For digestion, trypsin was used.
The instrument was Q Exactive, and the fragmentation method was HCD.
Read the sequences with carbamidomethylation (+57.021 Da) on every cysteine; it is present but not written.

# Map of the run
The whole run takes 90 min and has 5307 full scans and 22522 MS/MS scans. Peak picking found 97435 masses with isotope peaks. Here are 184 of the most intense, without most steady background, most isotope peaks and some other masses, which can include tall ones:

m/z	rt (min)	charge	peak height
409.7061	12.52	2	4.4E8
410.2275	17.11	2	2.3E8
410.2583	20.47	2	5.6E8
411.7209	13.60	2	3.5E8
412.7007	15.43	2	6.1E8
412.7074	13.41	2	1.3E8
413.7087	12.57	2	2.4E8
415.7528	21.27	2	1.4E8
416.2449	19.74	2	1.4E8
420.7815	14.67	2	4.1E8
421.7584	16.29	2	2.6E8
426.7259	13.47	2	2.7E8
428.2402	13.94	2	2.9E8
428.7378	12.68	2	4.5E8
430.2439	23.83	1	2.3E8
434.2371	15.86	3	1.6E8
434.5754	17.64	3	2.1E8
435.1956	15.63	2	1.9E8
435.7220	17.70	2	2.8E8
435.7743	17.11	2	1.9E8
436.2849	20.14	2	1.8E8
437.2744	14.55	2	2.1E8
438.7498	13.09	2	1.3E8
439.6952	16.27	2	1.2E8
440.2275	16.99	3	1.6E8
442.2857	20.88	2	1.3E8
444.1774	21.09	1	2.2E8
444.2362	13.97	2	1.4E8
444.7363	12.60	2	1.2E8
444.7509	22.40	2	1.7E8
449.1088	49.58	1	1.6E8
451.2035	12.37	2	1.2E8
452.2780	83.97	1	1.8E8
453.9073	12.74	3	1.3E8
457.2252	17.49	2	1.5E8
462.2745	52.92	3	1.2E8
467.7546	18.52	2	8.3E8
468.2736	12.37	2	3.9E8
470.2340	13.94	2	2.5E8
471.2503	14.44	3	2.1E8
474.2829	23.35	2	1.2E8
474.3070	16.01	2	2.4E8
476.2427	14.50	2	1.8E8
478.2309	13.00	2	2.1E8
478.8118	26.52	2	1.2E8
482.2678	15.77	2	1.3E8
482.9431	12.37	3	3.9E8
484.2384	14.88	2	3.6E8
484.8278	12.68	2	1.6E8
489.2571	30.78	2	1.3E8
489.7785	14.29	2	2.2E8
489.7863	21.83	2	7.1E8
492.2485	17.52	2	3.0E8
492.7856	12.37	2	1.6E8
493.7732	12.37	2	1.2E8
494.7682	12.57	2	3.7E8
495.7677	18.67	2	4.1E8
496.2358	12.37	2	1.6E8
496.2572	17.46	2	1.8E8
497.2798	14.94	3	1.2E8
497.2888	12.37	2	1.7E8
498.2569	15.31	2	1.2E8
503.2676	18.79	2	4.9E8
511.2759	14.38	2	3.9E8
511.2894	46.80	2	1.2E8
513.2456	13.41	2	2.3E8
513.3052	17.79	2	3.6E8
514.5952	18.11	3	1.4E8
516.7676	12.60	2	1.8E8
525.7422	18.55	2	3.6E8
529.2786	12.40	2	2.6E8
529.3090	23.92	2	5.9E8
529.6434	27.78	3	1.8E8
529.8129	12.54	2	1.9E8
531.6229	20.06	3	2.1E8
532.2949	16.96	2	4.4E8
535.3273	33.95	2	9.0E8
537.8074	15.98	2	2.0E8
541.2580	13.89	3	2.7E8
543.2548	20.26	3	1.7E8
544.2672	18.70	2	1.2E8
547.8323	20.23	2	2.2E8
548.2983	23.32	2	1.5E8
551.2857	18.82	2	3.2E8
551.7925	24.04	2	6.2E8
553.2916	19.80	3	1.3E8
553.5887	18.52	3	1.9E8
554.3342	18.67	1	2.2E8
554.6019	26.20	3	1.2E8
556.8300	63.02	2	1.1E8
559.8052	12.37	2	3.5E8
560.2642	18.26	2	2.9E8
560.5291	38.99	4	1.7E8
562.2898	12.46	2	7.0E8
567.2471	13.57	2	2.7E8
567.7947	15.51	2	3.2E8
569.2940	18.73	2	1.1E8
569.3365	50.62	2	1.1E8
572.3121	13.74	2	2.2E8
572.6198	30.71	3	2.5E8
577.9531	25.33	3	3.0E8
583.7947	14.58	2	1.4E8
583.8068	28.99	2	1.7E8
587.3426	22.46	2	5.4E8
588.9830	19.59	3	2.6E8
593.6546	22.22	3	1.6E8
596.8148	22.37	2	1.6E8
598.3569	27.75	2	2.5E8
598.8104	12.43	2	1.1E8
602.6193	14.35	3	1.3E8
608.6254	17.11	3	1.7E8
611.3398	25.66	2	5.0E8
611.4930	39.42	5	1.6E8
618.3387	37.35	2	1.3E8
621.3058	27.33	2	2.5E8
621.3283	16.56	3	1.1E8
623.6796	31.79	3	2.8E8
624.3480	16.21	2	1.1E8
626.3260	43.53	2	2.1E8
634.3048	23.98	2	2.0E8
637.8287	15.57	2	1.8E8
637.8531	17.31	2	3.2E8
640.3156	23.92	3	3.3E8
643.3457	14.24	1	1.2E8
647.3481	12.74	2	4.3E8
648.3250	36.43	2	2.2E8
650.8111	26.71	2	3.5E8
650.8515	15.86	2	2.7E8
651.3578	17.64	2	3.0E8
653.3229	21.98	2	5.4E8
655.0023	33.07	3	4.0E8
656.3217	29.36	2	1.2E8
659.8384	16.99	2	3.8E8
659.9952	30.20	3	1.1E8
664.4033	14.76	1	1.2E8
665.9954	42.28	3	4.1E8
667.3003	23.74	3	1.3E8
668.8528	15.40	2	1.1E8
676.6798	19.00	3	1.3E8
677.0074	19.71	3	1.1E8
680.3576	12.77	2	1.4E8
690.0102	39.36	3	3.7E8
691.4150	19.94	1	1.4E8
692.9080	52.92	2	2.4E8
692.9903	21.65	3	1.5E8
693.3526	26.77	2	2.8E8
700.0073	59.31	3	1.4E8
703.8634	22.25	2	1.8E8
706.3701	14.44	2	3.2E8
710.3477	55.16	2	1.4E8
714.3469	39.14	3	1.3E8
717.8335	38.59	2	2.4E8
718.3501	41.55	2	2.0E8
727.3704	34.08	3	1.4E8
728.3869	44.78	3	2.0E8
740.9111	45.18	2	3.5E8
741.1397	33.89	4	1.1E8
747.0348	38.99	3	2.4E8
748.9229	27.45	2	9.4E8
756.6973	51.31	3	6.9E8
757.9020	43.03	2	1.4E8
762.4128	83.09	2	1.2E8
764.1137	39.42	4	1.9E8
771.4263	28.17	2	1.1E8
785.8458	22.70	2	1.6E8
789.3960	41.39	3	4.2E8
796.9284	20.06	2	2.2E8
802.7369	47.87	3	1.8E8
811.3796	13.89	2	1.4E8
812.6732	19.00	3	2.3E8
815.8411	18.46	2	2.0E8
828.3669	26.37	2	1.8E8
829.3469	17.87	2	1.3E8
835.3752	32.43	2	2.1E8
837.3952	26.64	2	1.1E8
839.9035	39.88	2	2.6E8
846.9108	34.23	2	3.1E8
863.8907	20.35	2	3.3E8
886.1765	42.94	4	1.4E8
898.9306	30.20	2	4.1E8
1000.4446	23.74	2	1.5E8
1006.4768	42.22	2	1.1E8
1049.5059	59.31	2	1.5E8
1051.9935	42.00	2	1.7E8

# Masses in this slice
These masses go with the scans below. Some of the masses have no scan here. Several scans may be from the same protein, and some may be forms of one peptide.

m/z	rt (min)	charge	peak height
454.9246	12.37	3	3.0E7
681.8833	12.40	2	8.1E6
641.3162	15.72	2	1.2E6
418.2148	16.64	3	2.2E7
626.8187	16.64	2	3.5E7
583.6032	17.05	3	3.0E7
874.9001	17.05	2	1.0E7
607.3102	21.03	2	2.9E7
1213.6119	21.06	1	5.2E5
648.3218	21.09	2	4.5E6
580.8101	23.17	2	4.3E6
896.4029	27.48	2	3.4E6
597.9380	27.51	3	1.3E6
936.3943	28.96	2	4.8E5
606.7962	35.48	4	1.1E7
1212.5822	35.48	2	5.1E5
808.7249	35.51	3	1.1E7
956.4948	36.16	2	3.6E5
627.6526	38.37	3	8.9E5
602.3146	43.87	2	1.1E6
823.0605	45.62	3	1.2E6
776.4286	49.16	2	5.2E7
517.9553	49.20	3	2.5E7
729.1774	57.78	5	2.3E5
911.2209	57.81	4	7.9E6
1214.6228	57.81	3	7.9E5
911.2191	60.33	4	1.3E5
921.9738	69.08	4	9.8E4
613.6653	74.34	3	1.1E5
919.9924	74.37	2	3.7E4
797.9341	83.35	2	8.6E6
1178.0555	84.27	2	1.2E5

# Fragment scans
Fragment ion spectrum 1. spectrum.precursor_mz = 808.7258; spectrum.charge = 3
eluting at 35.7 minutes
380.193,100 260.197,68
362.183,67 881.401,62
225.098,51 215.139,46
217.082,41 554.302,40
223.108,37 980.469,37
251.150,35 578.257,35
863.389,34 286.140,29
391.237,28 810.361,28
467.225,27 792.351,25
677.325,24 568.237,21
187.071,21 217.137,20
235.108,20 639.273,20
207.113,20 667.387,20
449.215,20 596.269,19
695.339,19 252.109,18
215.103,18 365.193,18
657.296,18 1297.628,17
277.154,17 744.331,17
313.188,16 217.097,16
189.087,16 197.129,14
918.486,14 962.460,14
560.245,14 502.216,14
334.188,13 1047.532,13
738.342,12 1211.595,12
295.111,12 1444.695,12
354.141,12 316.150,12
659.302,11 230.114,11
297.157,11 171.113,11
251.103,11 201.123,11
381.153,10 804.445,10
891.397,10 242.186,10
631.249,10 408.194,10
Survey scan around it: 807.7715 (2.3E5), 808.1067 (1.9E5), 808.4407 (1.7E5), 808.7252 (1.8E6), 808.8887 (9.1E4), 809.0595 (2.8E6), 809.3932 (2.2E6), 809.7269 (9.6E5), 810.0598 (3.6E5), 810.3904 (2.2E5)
Best hit: ELHSEVDAVFSYENHLYMIK
Confidence: high, 99%
Alternatives: -
Identified fragments:
mz,ion
260.197,y2+ +IK
391.237,y3+ +M
554.302,y4+ +Y
667.387,y5+ +L
804.445,y6+ +H
918.486,y7+ +N
1047.532,y8+ +E
1297.628,y10+ +SY
1444.695,y11+ +F
380.193,b3+ +ELH
467.225,b4+ +S
596.269,b5+ +E
695.339,b6+ +V
810.361,b7+ +D
881.401,b8+ +A
980.469,b9+ +V
242.186,y2-H2O+
362.183,b3-H2O+
449.215,b4-H2O+
578.257,b5-H2O+
677.325,b6-H2O+
792.351,b7-H2O+
863.389,b8-H2O+
962.460,b9-H2O+
215.139,a2+
171.113,int. AV
187.071,int. DA
189.087,int. SE-CO
207.113,int. FS-CO
215.103,int. VD
217.082,int. SE
217.097,int. FS-H2O
223.108,int. SY-CO
225.098,int. HS
235.108,int. FS
251.103,int. SY
251.150,int. LH
252.109,int. NH
277.154,int. LY
286.140,int. VDA
295.111,int. YM
316.150,int. SEV
354.141,int. HSE
365.193,int. NHL
381.153,int. ENH
408.194,int. LYM

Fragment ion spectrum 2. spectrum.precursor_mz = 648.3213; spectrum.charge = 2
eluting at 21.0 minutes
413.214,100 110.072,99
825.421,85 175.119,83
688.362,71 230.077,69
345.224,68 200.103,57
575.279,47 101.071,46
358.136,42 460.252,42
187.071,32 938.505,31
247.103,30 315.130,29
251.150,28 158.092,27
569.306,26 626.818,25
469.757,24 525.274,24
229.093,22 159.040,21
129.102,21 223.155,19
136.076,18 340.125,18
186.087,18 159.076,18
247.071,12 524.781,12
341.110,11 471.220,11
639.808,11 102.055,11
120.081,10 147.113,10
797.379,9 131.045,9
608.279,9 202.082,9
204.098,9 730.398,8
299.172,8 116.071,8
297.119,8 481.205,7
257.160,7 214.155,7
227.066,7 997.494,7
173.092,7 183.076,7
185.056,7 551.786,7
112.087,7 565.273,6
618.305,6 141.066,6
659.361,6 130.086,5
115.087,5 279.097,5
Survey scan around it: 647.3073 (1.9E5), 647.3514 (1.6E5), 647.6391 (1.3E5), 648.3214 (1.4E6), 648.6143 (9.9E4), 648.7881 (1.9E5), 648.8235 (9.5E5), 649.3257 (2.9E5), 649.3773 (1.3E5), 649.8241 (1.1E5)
Best hit: (carb)-DAQLHLDDAVR
Confidence: fairly high, 85%
Alternatives: -
Identified fragments:
mz,ion
175.119,y1+ +R
345.224,y3+ +AV
460.252,y4+ +D
575.279,y5+ +D
688.362,y6+ +L
825.421,y7+ +H
413.214,y7++
938.505,y8+ +L
469.757,y8++
569.306,y10++ +AQ
159.040,b1+ +(carb)-D
230.077,b2+ +A
358.136,b3+ +Q
471.220,b4+ +L
608.279,b5+ +H
158.092,y1-NH3+
257.160,y2-NH3+
524.781,y9-H2O++
525.274,y9-NH3++
340.125,b3-H2O+
341.110,b3-NH3+
131.045,a1+
202.082,a2+
639.808,p-NH3++
159.076,int. DA-CO
187.071,int. DA
200.103,int. AQ
223.155,int. LH-CO
251.150,int. LH
481.205,int. HLDD
101.071,immonium Q
110.072,immonium H
112.087,immonium R-NH3

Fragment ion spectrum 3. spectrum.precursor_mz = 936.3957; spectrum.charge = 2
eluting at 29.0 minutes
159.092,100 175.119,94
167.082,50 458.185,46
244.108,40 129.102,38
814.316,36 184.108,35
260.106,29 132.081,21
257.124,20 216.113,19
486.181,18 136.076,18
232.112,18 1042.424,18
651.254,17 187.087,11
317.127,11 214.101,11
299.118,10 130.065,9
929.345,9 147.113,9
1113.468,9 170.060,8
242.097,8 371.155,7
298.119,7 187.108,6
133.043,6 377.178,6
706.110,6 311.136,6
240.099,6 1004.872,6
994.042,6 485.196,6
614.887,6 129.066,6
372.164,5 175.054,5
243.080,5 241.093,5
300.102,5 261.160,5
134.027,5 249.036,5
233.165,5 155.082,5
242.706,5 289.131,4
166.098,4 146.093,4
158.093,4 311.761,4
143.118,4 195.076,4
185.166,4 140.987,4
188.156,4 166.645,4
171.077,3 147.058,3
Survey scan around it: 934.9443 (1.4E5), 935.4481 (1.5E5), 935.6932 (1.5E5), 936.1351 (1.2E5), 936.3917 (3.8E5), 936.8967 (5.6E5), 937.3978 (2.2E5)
Best hit: QMGWQQALDYCNSDR
Confidence: high, 99%
Alternatives: -
Identified fragments:
mz,ion
175.119,y1+ +R
377.178,y3+ +SD
651.254,y5+ +CN
814.316,y6+ +Y
929.345,y7+ +D
1042.424,y8+ +L
1113.468,y9+ +A
260.106,b2+ +QM
317.127,b3+ +G
158.093,y1-NH3+
242.097,b2-H2O+
243.080,b2-NH3+
299.118,b3-H2O+
300.102,b3-NH3+
485.196,b4-H2O+
486.181,b4-NH3+
232.112,a2+
289.131,a3+
216.113,int. GW-CO
244.108,int. GW
257.124,int. QQ
133.043,immonium C(cam)
136.076,immonium Y
159.092,immonium W

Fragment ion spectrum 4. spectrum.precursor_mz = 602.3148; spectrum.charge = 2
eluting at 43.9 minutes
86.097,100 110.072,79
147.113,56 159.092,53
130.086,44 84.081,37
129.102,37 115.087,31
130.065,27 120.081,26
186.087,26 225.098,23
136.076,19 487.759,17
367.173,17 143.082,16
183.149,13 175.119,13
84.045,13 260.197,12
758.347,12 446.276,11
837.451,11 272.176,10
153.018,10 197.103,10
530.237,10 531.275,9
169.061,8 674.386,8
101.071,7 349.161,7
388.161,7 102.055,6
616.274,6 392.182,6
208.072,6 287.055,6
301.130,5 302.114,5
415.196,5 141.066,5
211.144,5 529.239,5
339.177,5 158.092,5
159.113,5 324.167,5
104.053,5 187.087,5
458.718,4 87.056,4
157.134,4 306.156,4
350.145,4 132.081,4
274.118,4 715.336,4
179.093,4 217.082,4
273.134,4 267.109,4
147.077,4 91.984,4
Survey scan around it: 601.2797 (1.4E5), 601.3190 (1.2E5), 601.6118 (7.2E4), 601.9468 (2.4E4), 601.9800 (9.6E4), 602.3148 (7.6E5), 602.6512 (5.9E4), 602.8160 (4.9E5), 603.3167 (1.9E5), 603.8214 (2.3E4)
Best hit: (carb)-VSHYLDWIK
Confidence: fairly high, 85%
Alternatives: -
Identified fragments:
mz,ion
147.113,y1+ +K
260.197,y2+ +I
446.276,y3+ +W
674.386,y5+ +LD
837.451,y6+ +Y
487.759,y7++ +H
531.275,y8++ +S
143.082,b1+ +(carb)-V
367.173,b3+ +SH
530.237,b4+ +Y
758.347,b6+ +LD
129.102,y1-H2O+
130.086,y1-NH3+
349.161,b3-H2O+
115.087,a1+
339.177,a3+
197.103,int. SH-CO
225.098,int. SH
273.134,int. HY-CO
274.118,int. DW-CO
301.130,int. HY
302.114,int. DW
388.161,int. SHY
392.182,int. YLD
415.196,int. LDW
529.239,int. HYLD
84.081,immonium K-NH3
86.097,immonium L/I
110.072,immonium H
136.076,immonium Y
159.092,immonium W

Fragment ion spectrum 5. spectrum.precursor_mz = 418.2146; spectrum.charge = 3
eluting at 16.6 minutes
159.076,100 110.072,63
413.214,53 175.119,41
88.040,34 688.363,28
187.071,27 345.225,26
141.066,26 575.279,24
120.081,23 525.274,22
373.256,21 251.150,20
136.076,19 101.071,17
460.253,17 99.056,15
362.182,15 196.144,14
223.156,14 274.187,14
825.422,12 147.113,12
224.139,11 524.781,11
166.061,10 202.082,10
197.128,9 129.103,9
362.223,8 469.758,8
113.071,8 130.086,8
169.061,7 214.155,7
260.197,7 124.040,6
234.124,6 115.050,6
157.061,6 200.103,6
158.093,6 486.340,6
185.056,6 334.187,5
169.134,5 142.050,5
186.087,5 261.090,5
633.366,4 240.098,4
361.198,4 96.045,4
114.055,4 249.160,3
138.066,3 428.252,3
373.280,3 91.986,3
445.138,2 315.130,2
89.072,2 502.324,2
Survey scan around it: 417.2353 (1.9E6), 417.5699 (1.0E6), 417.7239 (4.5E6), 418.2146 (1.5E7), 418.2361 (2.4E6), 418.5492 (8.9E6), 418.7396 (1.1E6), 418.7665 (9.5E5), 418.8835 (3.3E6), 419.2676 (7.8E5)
Compared with scan 2, this peptide measures about 43.01 Da lighter. Recurring here: scan 2's y1+, y3+, y4+, y5+, y6+, y7+, y7++ and y8++. Shifted by that mass: scan 2's b2+ to 187.071, b3+ to 315.130.
Best hit: DAQLHLDDAVR
Confidence: high, 99%
Alternatives: -
Identified fragments:
mz,ion
175.119,y1+ +R
274.187,y2+ +V
345.225,y3+ +A
460.253,y4+ +D
575.279,y5+ +D
688.363,y6+ +L
825.422,y7+ +H
413.214,y7++
469.758,y8++ +L
187.071,b2+ +DA
315.130,b3+ +Q
158.093,y1-NH3+
524.781,y9-H2O++
525.274,y9-NH3++
169.061,b2-H2O+
88.040,a1+
159.076,a2+
200.103,int. AQ
223.156,int. LH-CO
251.150,int. LH
101.071,immonium Q
110.072,immonium H

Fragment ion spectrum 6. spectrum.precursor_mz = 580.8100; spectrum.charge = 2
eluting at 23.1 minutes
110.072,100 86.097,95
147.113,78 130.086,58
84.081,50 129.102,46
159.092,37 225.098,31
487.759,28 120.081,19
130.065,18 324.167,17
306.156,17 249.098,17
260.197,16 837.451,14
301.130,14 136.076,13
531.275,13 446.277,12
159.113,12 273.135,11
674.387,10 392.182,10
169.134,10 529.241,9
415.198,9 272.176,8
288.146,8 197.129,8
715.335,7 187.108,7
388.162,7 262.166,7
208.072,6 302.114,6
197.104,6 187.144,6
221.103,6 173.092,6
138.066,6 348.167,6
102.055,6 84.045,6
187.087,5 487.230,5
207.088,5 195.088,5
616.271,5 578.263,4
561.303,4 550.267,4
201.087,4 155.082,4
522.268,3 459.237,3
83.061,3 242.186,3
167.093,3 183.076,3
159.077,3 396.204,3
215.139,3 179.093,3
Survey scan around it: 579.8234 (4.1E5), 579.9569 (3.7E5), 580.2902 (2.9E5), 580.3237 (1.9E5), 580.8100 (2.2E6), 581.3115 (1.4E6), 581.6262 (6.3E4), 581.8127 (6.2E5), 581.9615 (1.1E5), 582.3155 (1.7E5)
Relative to scan 4, the neutral mass is about 43.01 Da lighter. The peaks in common include that scan's y1+, y2+, y3+, y5+, y6+, y7++ and y8++. Moved by the same mass: scan 4's b3+ to 324.167, b4+ to 487.230, b6+ to 715.335.
Best hit: VSHYLDWIK
Confidence: high, 99%
Alternatives: -
Identified fragments:
mz,ion
147.113,y1+ +K
260.197,y2+ +I
446.277,y3+ +W
561.303,y4+ +D
674.387,y5+ +L
837.451,y6+ +Y
487.759,y7++ +H
531.275,y8++ +S
187.108,b2+ +VS
324.167,b3+ +H
487.230,b4+ +Y
715.335,b6+ +LD
129.102,y1-H2O+
130.086,y1-NH3+
242.186,y2-H2O+
522.268,y8-H2O++
306.156,b3-H2O+
159.113,a2+
459.237,a4+
197.104,int. SH-CO
207.088,int. SH-H2O
225.098,int. SH
273.135,int. HY-CO
301.130,int. HY
302.114,int. DW
388.162,int. SHY
392.182,int. YLD
415.198,int. LDW
529.241,int. HYLD
578.263,int. YLDW
84.081,immonium K-NH3
86.097,immonium L/I
110.072,immonium H
136.076,immonium Y
159.092,immonium W

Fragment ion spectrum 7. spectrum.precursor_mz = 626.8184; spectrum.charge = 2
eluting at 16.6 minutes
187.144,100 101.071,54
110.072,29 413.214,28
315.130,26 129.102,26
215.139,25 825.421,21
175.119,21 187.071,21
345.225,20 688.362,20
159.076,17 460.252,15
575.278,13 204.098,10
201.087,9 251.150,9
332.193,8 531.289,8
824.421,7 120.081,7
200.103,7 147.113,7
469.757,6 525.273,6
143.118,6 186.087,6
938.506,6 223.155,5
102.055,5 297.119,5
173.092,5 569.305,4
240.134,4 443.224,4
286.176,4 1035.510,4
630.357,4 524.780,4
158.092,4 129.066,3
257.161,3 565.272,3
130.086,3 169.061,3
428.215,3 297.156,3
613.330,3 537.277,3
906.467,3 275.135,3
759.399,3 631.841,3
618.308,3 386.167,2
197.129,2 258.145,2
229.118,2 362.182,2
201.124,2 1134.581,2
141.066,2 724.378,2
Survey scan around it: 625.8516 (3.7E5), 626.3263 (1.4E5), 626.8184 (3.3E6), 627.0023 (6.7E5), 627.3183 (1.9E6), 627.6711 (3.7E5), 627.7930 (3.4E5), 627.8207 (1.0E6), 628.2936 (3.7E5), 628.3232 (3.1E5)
Same neutral mass as scan 5, in a different charge state and at about the same time. The peaks in common include scan 5's y1+, y3+, y4+, y5+, y6+, y7+, y7++ and y8++.
Best hit: DAQLHLDDAVR
Confidence: high, 99%
Alternatives: -
Identified fragments:
mz,ion
175.119,y1+ +R
345.225,y3+ +AV
460.252,y4+ +D
575.278,y5+ +D
688.362,y6+ +L
825.421,y7+ +H
413.214,y7++
938.506,y8+ +L
469.757,y8++
569.305,y10++ +AQ
187.071,b2+ +DA
315.130,b3+ +Q
428.215,b4+ +L
565.272,b5+ +H
158.092,y1-NH3+
257.161,y2-NH3+
443.224,y4-NH3+
524.780,y9-H2O++
525.273,y9-NH3++
169.061,b2-H2O+
297.119,b3-H2O+
159.076,a2+
537.277,a5+
618.308,p-NH3++
200.103,int. AQ
201.124,int. LD-CO
223.155,int. LH-CO
229.118,int. LD
251.150,int. LH
101.071,immonium Q
110.072,immonium H

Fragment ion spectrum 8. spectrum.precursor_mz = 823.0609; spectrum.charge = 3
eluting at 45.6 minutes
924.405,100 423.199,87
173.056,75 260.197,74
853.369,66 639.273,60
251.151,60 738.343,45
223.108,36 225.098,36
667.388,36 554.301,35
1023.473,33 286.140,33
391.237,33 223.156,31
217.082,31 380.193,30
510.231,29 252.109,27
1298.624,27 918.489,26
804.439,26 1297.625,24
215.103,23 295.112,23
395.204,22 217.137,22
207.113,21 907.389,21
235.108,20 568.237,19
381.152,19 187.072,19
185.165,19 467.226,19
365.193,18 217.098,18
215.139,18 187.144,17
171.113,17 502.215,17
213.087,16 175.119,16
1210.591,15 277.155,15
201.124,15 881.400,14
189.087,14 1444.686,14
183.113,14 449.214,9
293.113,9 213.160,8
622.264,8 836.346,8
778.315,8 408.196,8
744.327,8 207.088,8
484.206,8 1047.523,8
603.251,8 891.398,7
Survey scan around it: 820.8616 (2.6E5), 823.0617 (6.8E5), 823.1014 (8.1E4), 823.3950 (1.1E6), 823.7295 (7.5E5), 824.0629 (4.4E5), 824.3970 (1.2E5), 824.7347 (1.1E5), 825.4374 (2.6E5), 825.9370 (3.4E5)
Relative to scan 1, this peptide measures about 43.01 Da heavier. Recurring here: scan 1's y3+, y4+, y5+, y6+, y7+, y8+, y10+ and y11+. Shifted by that mass: that scan's b3+ to 423.199, b4+ to 510.231, b5+ to 639.273, b6+ to 738.343, b7+ to 853.369.
Best hit: (carb)-ELHSEVDAVFSYENHLYMIK
Confidence: fairly high, 90%
Alternatives: -
Identified fragments:
mz,ion
260.197,y2+ +IK
391.237,y3+ +M
554.301,y4+ +Y
667.388,y5+ +L
804.439,y6+ +H
918.489,y7+ +N
1047.523,y8+ +E
1210.591,y9+ +Y
1297.625,y10+ +S
1444.686,y11+ +F
173.056,b1+ +(carb)-E
286.140,b2+ +L
423.199,b3+ +H
510.231,b4+ +S
639.273,b5+ +E
738.343,b6+ +V
853.369,b7+ +D
924.405,b8+ +A
1023.473,b9+ +V
395.204,a3+
171.113,int. AV
187.072,int. DA
189.087,int. SE-CO
207.088,int. HS-H2O
207.113,int. FS-CO
215.103,int. VD
217.082,int. SE
217.098,int. FS-H2O
223.156,int. LH-CO
225.098,int. HS
235.108,int. FS
251.151,int. LH
252.109,int. NH
277.155,int. LY
293.113,int. YE
295.112,int. YM
365.193,int. NHL
381.152,int. ENH
408.196,int. LYM
467.226,int. LHSE
1298.624,y10+ 13C

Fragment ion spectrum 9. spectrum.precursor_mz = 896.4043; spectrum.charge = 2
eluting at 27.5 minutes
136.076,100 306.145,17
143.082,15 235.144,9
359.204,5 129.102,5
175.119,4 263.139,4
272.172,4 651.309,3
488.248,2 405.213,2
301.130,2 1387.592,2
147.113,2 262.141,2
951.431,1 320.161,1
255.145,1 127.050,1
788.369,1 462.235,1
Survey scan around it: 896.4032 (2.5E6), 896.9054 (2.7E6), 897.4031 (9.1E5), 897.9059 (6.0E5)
Best hit: (carb)-VYVGSEYYHYESPR
Confidence: fairly high, 90%
Alternatives: -
Identified fragments:
mz,ion
175.119,y1+ +R
272.172,y2+ +P
359.204,y3+ +S
488.248,y4+ +E
651.309,y5+ +Y
788.369,y6+ +H
951.431,y7+ +Y
1387.592,y11+
143.082,b1+ +(carb)-V
306.145,b2+ +Y
405.213,b3+ +V
462.235,b4+ +G
255.145,y2-NH3+
235.144,int. YV-CO
263.139,int. YV
301.130,int. YH
320.161,int. YVG
136.076,immonium Y

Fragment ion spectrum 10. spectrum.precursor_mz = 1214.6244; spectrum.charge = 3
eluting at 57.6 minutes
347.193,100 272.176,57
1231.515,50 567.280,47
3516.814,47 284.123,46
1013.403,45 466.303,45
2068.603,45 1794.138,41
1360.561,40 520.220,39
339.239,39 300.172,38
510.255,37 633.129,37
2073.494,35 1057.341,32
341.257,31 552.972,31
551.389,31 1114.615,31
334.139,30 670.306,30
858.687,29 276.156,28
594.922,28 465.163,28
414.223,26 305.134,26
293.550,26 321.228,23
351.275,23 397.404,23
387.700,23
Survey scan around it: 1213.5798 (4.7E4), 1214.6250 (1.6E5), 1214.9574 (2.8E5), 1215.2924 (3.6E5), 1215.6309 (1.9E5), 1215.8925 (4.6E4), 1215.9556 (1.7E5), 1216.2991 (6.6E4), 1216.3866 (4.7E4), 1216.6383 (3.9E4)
Best hit: LVKPLPADKFNTVFGEWILIEAFSDDEGYAEK
Confidence: fairly high, 90%
Alternatives: -
Identified fragments:
mz,ion
276.156,y2+ +EK
347.193,y3+ +A
510.255,y4+ +Y
567.280,y5+ +G
1013.403,y9+
1231.515,y11+ +AF
1360.561,y12+ +E
341.257,b3+ +LVK
551.389,b5+ +PL
284.123,int. PAD
334.139,int. FGE
339.239,int. KPL
465.163,int. FSDD
520.220,int. FGEW

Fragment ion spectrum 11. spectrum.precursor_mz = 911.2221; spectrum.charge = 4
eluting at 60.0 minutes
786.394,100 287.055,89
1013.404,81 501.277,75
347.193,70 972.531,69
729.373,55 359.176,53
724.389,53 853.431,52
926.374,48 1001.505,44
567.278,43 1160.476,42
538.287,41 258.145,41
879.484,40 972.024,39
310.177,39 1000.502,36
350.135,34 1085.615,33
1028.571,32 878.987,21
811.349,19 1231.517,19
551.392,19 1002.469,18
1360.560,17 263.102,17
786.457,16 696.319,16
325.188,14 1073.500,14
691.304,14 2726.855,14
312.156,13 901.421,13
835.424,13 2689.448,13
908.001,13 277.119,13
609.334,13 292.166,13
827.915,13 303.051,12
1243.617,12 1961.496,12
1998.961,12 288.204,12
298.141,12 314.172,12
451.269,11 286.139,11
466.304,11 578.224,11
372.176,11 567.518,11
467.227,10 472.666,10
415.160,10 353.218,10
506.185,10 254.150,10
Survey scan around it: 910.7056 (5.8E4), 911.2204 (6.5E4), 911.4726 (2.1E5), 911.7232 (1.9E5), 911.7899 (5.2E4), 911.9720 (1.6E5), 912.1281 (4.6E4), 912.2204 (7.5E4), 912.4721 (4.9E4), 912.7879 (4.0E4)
Same neutral mass as scan 10, in a different charge state, but 2 min later. Shared peaks include that scan's b5+, y3+, y5+, y9+, y11+ and y12+.
Best hit: LVKPLPADKFNTVFGEWILIEAFSDDEGYAEK
Confidence: fairly high, 90%
Alternatives: -
Identified fragments:
mz,ion
347.193,y3+ +AEK
567.278,y5+ +GY
696.319,y6+ +E
811.349,y7+ +D
926.374,y8+ +D
1013.404,y9+ +S
1160.476,y10+ +F
1231.517,y11+ +A
1360.560,y12+ +E
551.392,b5+
878.987,b16++
972.024,b17++ +W
1028.571,b18++ +I
258.145,y2-H2O+
314.172,int. IEA
350.135,int. FSD
879.484,b16++ 13C
972.531,b17++ 13C

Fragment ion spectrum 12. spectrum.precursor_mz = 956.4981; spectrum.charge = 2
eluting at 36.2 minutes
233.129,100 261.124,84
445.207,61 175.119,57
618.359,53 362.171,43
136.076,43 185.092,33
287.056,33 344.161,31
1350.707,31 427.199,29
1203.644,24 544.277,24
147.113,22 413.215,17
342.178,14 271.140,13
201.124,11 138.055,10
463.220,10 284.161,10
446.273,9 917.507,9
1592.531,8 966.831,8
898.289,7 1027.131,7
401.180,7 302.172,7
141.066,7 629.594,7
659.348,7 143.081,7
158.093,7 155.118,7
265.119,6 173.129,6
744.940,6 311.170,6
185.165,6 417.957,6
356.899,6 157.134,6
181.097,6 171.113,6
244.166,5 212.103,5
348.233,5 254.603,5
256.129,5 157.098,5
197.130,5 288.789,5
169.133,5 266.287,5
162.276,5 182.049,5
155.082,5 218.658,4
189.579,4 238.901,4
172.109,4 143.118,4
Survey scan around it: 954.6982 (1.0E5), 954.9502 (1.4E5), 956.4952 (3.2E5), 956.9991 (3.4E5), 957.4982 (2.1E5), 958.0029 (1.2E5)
Best hit: PYTTVFGTQLADATATVR
Confidence: high, 99%
Alternatives: -
Identified fragments:
mz,ion
175.119,y1+ +R
446.273,y4+ +ATV
618.359,y6+ +AT
917.507,y9+ +LAD
1203.644,y12+ +GTQ
1350.707,y13+ +F
261.124,b2+ +PY
362.171,b3+ +T
463.220,b4+ +T
158.093,y1-NH3+
344.161,b3-H2O+
445.207,b4-H2O+
544.277,b5-H2O+
233.129,a2+
173.129,int. TV-CO
201.124,int. TV
265.119,int. YT
284.161,int. TTV-H2O
302.172,int. TTV
136.076,immonium Y

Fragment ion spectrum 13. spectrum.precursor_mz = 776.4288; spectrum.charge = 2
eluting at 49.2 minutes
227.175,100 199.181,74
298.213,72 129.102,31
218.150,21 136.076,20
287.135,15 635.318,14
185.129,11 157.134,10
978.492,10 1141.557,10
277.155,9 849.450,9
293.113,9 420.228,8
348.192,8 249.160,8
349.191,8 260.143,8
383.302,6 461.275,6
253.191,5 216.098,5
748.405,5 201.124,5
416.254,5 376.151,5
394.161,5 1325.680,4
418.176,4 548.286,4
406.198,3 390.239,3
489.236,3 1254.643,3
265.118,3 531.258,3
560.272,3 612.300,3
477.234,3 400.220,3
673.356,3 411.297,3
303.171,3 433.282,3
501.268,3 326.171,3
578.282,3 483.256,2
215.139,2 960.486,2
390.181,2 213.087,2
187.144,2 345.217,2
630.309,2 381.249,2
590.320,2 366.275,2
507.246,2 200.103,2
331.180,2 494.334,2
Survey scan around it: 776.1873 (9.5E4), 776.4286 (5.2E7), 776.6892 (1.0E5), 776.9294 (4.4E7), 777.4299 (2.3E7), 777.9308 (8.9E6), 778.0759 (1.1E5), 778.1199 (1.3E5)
Best hit: LLALYETISQAMKA
Confidence: high, 99%
Alternatives: -
Identified fragments:
mz,ion
218.150,y2+ +KA
349.191,y3+ +M
420.228,y4+ +A
548.286,y5+ +Q
635.318,y6+ +S
748.405,y7+ +I
849.450,y8+ +T
978.492,y9+ +E
1141.557,y10+ +Y
1254.643,y11+ +L
1325.680,y12+ +A
227.175,b2+ +LL
298.213,b3+ +A
411.297,b4+ +L
201.124,y2-NH3+
331.180,y3-H2O+
531.258,y5-NH3+
960.486,y9-H2O+
199.181,a2+
383.302,a4+
157.134,int. LA-CO
185.129,int. LA
187.144,int. TI-CO
200.103,int. QA
215.139,int. TI
216.098,int. SQ
249.160,int. LY-CO
260.143,int. MK
265.118,int. YE-CO
277.155,int. LY
287.135,int. SQA
293.113,int. YE
348.192,int. ALY
376.151,int. YET-H2O
394.161,int. YET
400.220,int. ISQA
406.198,int. LYE
418.176,int. SQAM
461.275,int. LALY
477.234,int. ALYE
507.246,int. LYET
136.076,immonium Y

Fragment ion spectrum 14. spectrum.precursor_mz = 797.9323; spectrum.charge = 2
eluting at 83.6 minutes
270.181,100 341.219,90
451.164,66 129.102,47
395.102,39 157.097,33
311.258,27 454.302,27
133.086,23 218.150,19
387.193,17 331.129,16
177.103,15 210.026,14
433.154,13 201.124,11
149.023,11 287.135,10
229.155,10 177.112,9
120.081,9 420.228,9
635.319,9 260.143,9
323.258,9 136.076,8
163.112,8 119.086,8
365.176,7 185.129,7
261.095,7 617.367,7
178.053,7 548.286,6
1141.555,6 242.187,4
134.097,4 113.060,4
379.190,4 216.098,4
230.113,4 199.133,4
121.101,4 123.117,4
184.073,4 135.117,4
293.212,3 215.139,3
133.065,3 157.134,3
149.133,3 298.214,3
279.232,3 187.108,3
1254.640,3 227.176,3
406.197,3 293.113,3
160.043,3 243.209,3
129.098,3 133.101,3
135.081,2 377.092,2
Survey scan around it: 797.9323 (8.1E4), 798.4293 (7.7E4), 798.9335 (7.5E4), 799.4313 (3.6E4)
Compared with scan 13, the neutral mass is about 43.01 Da heavier. The peaks in common include scan 13's y2+, y4+, y5+, y6+, y10+ and y11+. Moved by the same mass: scan 13's b2+ to 270.181, b3+ to 341.219, b4+ to 454.302.
Best hit: (carb)-LLALYETISQAMKA
Confidence: fairly high, 90%
Alternatives: -
Identified fragments:
mz,ion
218.150,y2+ +KA
420.228,y4+ +AM
548.286,y5+ +Q
635.319,y6+ +S
1141.555,y10+
1254.640,y11+ +L
157.097,b1+ +(carb)-L
270.181,b2+ +L
341.219,b3+ +A
454.302,b4+ +L
617.367,b5+ +Y
201.124,y2-NH3+
129.102,a1+
242.187,a2+
157.134,int. LA-CO
185.129,int. LA
215.139,int. TI
216.098,int. SQ
260.143,int. MK
287.135,int. SQA
293.113,int. YE
298.214,int. LAL
406.197,int. LYE
136.076,immonium Y

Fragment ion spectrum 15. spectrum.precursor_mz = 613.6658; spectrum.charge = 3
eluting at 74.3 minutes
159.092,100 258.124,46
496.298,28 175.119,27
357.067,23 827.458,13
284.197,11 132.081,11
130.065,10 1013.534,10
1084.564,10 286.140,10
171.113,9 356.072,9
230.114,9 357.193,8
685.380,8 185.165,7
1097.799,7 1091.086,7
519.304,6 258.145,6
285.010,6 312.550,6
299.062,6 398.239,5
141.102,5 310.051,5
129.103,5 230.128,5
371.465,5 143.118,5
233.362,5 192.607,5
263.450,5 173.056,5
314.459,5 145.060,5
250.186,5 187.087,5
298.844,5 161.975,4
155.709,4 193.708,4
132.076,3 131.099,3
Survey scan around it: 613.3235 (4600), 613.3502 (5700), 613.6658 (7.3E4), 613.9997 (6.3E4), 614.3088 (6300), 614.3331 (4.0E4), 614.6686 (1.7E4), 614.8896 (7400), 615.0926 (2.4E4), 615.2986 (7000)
Best hit: DGLWAVLAWMSILAHR
Confidence: fairly high, 90%
Alternatives: -
Identified fragments:
mz,ion
175.119,y1+ +R
496.298,y4+ +LAH
827.458,y7+ +MSI
1013.534,y8+ +W
1084.564,y9+ +A
173.056,b2+ +DG
286.140,b3+ +L
145.060,a2+
258.145,a3+
143.118,int. GL-CO
171.113,int. GL
230.128,int. WA-CO
258.124,int. WA
284.197,int. AVL
357.193,int. GLW
159.092,immonium W

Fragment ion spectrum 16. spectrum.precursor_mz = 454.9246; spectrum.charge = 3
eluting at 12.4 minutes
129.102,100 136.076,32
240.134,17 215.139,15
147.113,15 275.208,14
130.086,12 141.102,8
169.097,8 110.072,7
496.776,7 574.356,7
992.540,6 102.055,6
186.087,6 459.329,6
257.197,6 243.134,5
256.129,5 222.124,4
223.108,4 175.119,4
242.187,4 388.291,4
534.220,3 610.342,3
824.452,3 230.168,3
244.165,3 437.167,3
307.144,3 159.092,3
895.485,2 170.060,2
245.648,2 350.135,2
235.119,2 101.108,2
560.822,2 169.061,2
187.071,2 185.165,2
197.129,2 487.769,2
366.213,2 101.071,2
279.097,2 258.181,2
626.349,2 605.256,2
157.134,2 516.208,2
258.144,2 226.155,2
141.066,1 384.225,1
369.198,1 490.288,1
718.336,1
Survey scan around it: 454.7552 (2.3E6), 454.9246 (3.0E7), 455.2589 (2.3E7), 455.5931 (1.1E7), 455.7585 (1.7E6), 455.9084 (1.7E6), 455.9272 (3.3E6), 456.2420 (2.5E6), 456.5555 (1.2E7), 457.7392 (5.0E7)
Best hit: LEKPASYDAIKK
Confidence: fairly high, 90%
Alternatives: -
Identified fragments:
mz,ion
147.113,y1+ +K
275.208,y2+ +K
388.291,y3+ +I
459.329,y4+ +A
230.168,y4++
574.356,y5+ +D
824.452,y7+ +SY
895.485,y8+ +A
992.540,y9+ +P
496.776,y9++
560.822,y10++ +K
243.134,b2+ +LE
626.349,b6+
129.102,y1-H2O+
130.086,y1-NH3+
257.197,y2-H2O+
258.181,y2-NH3+
487.769,y9-H2O++
215.139,a2+
256.129,int. PAS
350.135,int. YDA
384.225,int. KPAS
437.167,int. ASYD
534.220,int. PASYD
605.256,int. PASYDA
101.108,immonium K
102.055,immonium E
136.076,immonium Y

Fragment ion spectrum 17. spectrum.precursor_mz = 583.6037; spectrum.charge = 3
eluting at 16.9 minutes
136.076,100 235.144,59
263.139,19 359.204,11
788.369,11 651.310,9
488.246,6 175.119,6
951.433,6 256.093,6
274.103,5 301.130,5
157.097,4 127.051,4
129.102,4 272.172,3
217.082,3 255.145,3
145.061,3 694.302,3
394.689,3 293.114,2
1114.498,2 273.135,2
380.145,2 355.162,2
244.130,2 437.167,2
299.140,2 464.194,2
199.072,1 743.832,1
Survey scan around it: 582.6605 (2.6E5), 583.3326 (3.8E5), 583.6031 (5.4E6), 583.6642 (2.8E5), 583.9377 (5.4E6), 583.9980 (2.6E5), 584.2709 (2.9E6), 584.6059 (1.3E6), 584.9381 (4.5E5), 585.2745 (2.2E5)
Against scan 9, this peptide measures about 43.00 Da lighter. Recurring here: that scan's y1+, y2+, y3+, y4+, y5+, y6+ and y7+. Moved by the same mass: scan 9's b2+ to 263.139.
Best hit: VYVGSEYYHYESPR
Confidence: high, 99%
Alternatives: -
Identified fragments:
mz,ion
175.119,y1+ +R
272.172,y2+ +P
359.204,y3+ +S
488.246,y4+ +E
651.310,y5+ +Y
788.369,y6+ +H
394.689,y6++
951.433,y7+ +Y
1114.498,y8+ +Y
694.302,y11++ +GSE
743.832,y12++ +V
263.139,b2+ +VY
255.145,y2-NH3+
235.144,a2+
127.051,int. GS-H2O
129.102,int. VG-CO
145.061,int. GS
157.097,int. VG
199.072,int. SE-H2O
217.082,int. SE
244.130,int. VGS
256.093,int. GSE-H2O
273.135,int. YH-CO
274.103,int. GSE
293.114,int. EY
301.130,int. YH
380.145,int. SEY
437.167,int. GSEY
464.194,int. YYH
136.076,immonium Y

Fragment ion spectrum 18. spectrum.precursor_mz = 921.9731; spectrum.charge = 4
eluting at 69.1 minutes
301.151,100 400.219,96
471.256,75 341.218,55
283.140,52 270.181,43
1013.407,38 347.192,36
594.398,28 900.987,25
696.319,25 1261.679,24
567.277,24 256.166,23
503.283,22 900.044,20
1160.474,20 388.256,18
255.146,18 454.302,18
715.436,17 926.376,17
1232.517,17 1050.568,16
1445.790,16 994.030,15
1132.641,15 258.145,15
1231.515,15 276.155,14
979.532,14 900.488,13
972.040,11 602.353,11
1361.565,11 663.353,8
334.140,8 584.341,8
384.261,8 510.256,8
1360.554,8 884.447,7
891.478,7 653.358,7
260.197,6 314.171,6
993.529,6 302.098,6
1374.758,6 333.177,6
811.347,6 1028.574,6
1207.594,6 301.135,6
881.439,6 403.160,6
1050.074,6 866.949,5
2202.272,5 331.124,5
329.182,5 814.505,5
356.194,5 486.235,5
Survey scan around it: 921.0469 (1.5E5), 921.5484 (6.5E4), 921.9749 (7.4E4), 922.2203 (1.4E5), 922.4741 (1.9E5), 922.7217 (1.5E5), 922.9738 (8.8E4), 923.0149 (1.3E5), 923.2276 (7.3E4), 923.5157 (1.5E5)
Against scan 11, the neutral mass is about 43.00 Da heavier. Recurring here: that scan's y5+, y6+, y7+, y8+, y9+, y10+, y11+ and y12+. Moved by the same mass, divided by the ion's charge: that scan's b5+ to 594.398, b16++ to 900.488, b17++ to 993.529, b18++ to 1050.074.
Best hit: (carb)-LVKPLPADKFNTVFGEWILIEAFSDDEGYAEK
Confidence: fairly high, 85%
Alternatives: -
Identified fragments:
mz,ion
276.155,y2+ +EK
347.192,y3+ +A
510.256,y4+ +Y
567.277,y5+ +G
696.319,y6+ +E
811.347,y7+ +D
926.376,y8+ +D
1013.407,y9+ +S
1160.474,y10+ +F
1231.515,y11+ +A
1360.554,y12+ +E
256.166,b2+ +(carb)-LV
384.261,b3+ +K
594.398,b5+ +PL
900.488,b16++
993.529,b17++ +W
1050.074,b18++ +I
258.145,y2-H2O+
329.182,y3-H2O+
302.098,int. DEG
314.171,int. IEA
334.140,int. FGE
486.235,int. GEWI
900.987,b16++ 13C
1232.517,y11+ 13C
1361.565,y12+ 13C

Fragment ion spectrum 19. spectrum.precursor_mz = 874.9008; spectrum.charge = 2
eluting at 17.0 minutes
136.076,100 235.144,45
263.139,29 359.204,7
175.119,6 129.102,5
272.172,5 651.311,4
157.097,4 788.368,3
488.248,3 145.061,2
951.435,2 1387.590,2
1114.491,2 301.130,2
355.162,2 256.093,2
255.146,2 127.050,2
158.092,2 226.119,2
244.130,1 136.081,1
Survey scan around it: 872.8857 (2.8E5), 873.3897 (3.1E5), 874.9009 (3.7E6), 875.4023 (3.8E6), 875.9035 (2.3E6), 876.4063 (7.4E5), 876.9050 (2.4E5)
The same neutral mass as scan 17, in a different charge state and at about the same time. The peaks in common include scan 17's y1+, y2+, y3+, y4+, y5+, y6+, y7+ and y8+.
Best hit: VYVGSEYYHYESPR
Confidence: high, 99%
Alternatives: -
Identified fragments:
mz,ion
175.119,y1+ +R
272.172,y2+ +P
359.204,y3+ +S
488.248,y4+ +E
651.311,y5+ +Y
788.368,y6+ +H
951.435,y7+ +Y
1114.491,y8+ +Y
1387.590,y11+ +GSE
263.139,b2+ +VY
158.092,y1-NH3+
255.146,y2-NH3+
235.144,a2+
127.050,int. GS-H2O
129.102,int. VG-CO
145.061,int. GS
157.097,int. VG
226.119,int. VGS-H2O
244.130,int. VGS
301.130,int. YH
136.076,immonium Y

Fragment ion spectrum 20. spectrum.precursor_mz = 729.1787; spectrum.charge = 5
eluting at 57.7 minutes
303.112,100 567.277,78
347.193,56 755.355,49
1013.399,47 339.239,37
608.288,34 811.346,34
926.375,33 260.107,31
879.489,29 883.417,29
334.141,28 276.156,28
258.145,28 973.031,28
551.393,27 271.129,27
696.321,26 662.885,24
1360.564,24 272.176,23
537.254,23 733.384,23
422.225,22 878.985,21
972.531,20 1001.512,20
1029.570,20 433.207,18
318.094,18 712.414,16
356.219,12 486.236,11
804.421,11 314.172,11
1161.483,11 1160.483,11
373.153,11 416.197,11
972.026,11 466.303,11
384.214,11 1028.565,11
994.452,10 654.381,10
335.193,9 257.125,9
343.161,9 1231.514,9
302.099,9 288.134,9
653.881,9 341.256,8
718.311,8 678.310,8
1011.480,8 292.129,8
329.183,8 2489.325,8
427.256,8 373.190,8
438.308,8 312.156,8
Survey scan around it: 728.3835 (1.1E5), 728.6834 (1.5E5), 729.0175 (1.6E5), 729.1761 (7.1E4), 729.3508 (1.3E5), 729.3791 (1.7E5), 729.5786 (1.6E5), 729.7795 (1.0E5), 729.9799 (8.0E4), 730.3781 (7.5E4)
The same neutral mass as scan 11, at another charge, but 2 min earlier. Recurring here: that scan's y5+, y6+, y7+, y8+, y9+, y10+, y11+ and y12+.
Best hit: LVKPLPADKFNTVFGEWILIEAFSDDEGYAEK
Confidence: high, 99%
Alternatives: -
Identified fragments:
mz,ion
276.156,y2+ +EK
347.193,y3+ +A
567.277,y5+ +GY
696.321,y6+ +E
811.346,y7+ +D
926.375,y8+ +D
1013.399,y9+ +S
1160.483,y10+ +F
1231.514,y11+ +A
1360.564,y12+ +E
341.256,b3+ +LVK
438.308,b4+ +P
551.393,b5+ +L
662.885,b12++
712.414,b13++ +V
878.985,b16++ +FGE
972.026,b17++ +W
1028.565,b18++ +I
258.145,y2-H2O+
329.183,y3-H2O+
678.310,y6-H2O+
653.881,b12-H2O++
292.129,int. GYA
302.099,int. DEG
314.172,int. IEA
318.094,int. SDD
334.141,int. FGE
339.239,int. KPL
356.219,int. LIE
373.153,int. GEW
427.256,int. LIEA
433.207,int. VFGE
486.236,int. GEWI
654.381,b12-H2O++ 13C
879.489,b16++ 13C
972.531,b17++ 13C
973.031,b17++ 13C2
1161.483,y10+ 13C

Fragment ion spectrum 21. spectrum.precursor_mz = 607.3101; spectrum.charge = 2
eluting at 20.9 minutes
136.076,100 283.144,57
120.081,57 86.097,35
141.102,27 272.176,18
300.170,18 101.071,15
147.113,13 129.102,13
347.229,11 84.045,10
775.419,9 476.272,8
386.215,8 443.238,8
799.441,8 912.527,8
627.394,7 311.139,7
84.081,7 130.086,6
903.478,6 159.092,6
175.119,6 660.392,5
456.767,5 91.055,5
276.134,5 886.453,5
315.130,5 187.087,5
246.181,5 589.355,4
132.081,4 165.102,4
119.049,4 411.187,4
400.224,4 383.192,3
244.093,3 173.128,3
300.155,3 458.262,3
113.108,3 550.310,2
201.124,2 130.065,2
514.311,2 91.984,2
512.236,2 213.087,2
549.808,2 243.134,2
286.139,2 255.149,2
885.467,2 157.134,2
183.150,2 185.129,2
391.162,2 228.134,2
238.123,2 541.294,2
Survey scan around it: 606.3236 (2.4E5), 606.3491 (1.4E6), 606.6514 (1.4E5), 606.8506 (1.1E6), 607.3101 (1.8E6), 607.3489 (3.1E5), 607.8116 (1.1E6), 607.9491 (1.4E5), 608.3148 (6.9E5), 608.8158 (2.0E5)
Best hit: YFQDAIETVK
Confidence: high, 99%
Alternatives: -
Identified fragments:
mz,ion
147.113,y1+ +K
246.181,y2+ +V
347.229,y3+ +T
476.272,y4+ +E
589.355,y5+ +I
660.392,y6+ +A
775.419,y7+ +D
903.478,y8+ +Q
311.139,b2+ +YF
129.102,y1-H2O+
130.086,y1-NH3+
458.262,y4-H2O+
885.467,y8-H2O+
886.453,y8-NH3+
443.238,y8-H2O++
283.144,a2+
157.134,int. AI-CO
173.128,int. TV-CO
185.129,int. AI
201.124,int. TV
243.134,int. IE
244.093,int. QD
276.134,int. FQ
300.155,int. DAI
315.130,int. QDA
391.162,int. FQD
84.045,immonium E-H2O
84.081,immonium K-NH3
86.097,immonium L/I
101.071,immonium Q
120.081,immonium F
136.076,immonium Y

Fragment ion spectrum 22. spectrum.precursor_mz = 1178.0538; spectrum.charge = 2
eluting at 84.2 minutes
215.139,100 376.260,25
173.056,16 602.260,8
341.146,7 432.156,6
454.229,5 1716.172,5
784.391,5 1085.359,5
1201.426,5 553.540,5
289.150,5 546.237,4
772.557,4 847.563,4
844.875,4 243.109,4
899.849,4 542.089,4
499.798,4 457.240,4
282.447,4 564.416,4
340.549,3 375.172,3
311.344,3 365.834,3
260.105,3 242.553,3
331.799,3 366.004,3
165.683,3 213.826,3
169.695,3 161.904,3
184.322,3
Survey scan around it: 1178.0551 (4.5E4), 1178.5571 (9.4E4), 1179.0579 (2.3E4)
Best hit: (carb)-EVCLGIDEFINQITTFGCPV
Confidence: low, 40%
Alternatives: -
Identified fragments:
mz,ion
215.139,y2+ +PV
375.172,y3+ +C
173.056,b1+ +(carb)-E
432.156,b3+ +VC
602.260,b5+ +LG
243.109,int. NQ
260.105,int. VC
457.240,int. NQIT

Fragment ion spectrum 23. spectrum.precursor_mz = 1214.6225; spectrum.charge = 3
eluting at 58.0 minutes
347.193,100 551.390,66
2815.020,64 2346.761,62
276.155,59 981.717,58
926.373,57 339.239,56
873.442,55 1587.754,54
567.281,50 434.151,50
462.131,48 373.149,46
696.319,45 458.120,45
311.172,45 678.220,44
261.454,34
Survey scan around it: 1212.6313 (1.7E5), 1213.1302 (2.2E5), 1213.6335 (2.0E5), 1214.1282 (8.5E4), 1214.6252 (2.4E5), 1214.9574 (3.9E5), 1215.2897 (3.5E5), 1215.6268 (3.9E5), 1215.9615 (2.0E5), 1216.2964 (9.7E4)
Same precursor as scan 10 and at about the same time. Recurring here: that scan's b5+, y2+, y3+ and y5+.
Best hit: LVKPLPADKFNTVFGEWILIEAFSDDEGYAEK
Confidence: low, 60%
Alternatives: -
Identified fragments:
mz,ion
276.155,y2+ +EK
347.193,y3+ +A
567.281,y5+ +GY
696.319,y6+ +E
926.373,y8+ +DD
551.390,b5+
339.239,int. KPL
373.149,int. GEW

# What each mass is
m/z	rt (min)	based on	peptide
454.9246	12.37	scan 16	LEKPASYDAIKK
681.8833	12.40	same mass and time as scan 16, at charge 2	LEKPASYDAIKK
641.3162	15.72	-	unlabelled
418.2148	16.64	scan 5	DAQLHLDDAVR
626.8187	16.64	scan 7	DAQLHLDDAVR
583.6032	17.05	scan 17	VYVGSEYYHYESPR
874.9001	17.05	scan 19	VYVGSEYYHYESPR
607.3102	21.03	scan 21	YFQDAIETVK
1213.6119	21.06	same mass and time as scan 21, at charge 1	YFQDAIETVK
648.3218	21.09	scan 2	(carb)-DAQLHLDDAVR
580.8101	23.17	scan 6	VSHYLDWIK
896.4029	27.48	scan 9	(carb)-VYVGSEYYHYESPR
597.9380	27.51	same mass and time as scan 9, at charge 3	(carb)-VYVGSEYYHYESPR
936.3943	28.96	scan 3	QMGWQQALDYCNSDR
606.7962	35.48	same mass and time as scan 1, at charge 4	ELHSEVDAVFSYENHLYMIK
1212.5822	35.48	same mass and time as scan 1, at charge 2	ELHSEVDAVFSYENHLYMIK
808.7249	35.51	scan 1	ELHSEVDAVFSYENHLYMIK
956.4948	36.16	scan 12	PYTTVFGTQLADATATVR
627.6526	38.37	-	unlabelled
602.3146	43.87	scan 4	(carb)-VSHYLDWIK
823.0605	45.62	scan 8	(carb)-ELHSEVDAVFSYENHLYMIK
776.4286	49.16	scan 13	LLALYETISQAMKA
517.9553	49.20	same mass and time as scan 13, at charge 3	LLALYETISQAMKA
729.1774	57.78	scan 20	LVKPLPADKFNTVFGEWILIEAFSDDEGYAEK
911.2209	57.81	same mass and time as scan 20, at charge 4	LVKPLPADKFNTVFGEWILIEAFSDDEGYAEK
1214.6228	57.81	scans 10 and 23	LVKPLPADKFNTVFGEWILIEAFSDDEGYAEK
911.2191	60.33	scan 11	LVKPLPADKFNTVFGEWILIEAFSDDEGYAEK
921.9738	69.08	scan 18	(carb)-LVKPLPADKFNTVFGEWILIEAFSDDEGYAEK
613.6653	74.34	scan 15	DGLWAVLAWMSILAHR
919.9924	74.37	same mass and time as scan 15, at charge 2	DGLWAVLAWMSILAHR
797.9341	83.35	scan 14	(carb)-LLALYETISQAMKA
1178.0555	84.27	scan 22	(carb)-EVCLGIDEFINQITTFGCPV (only a guess)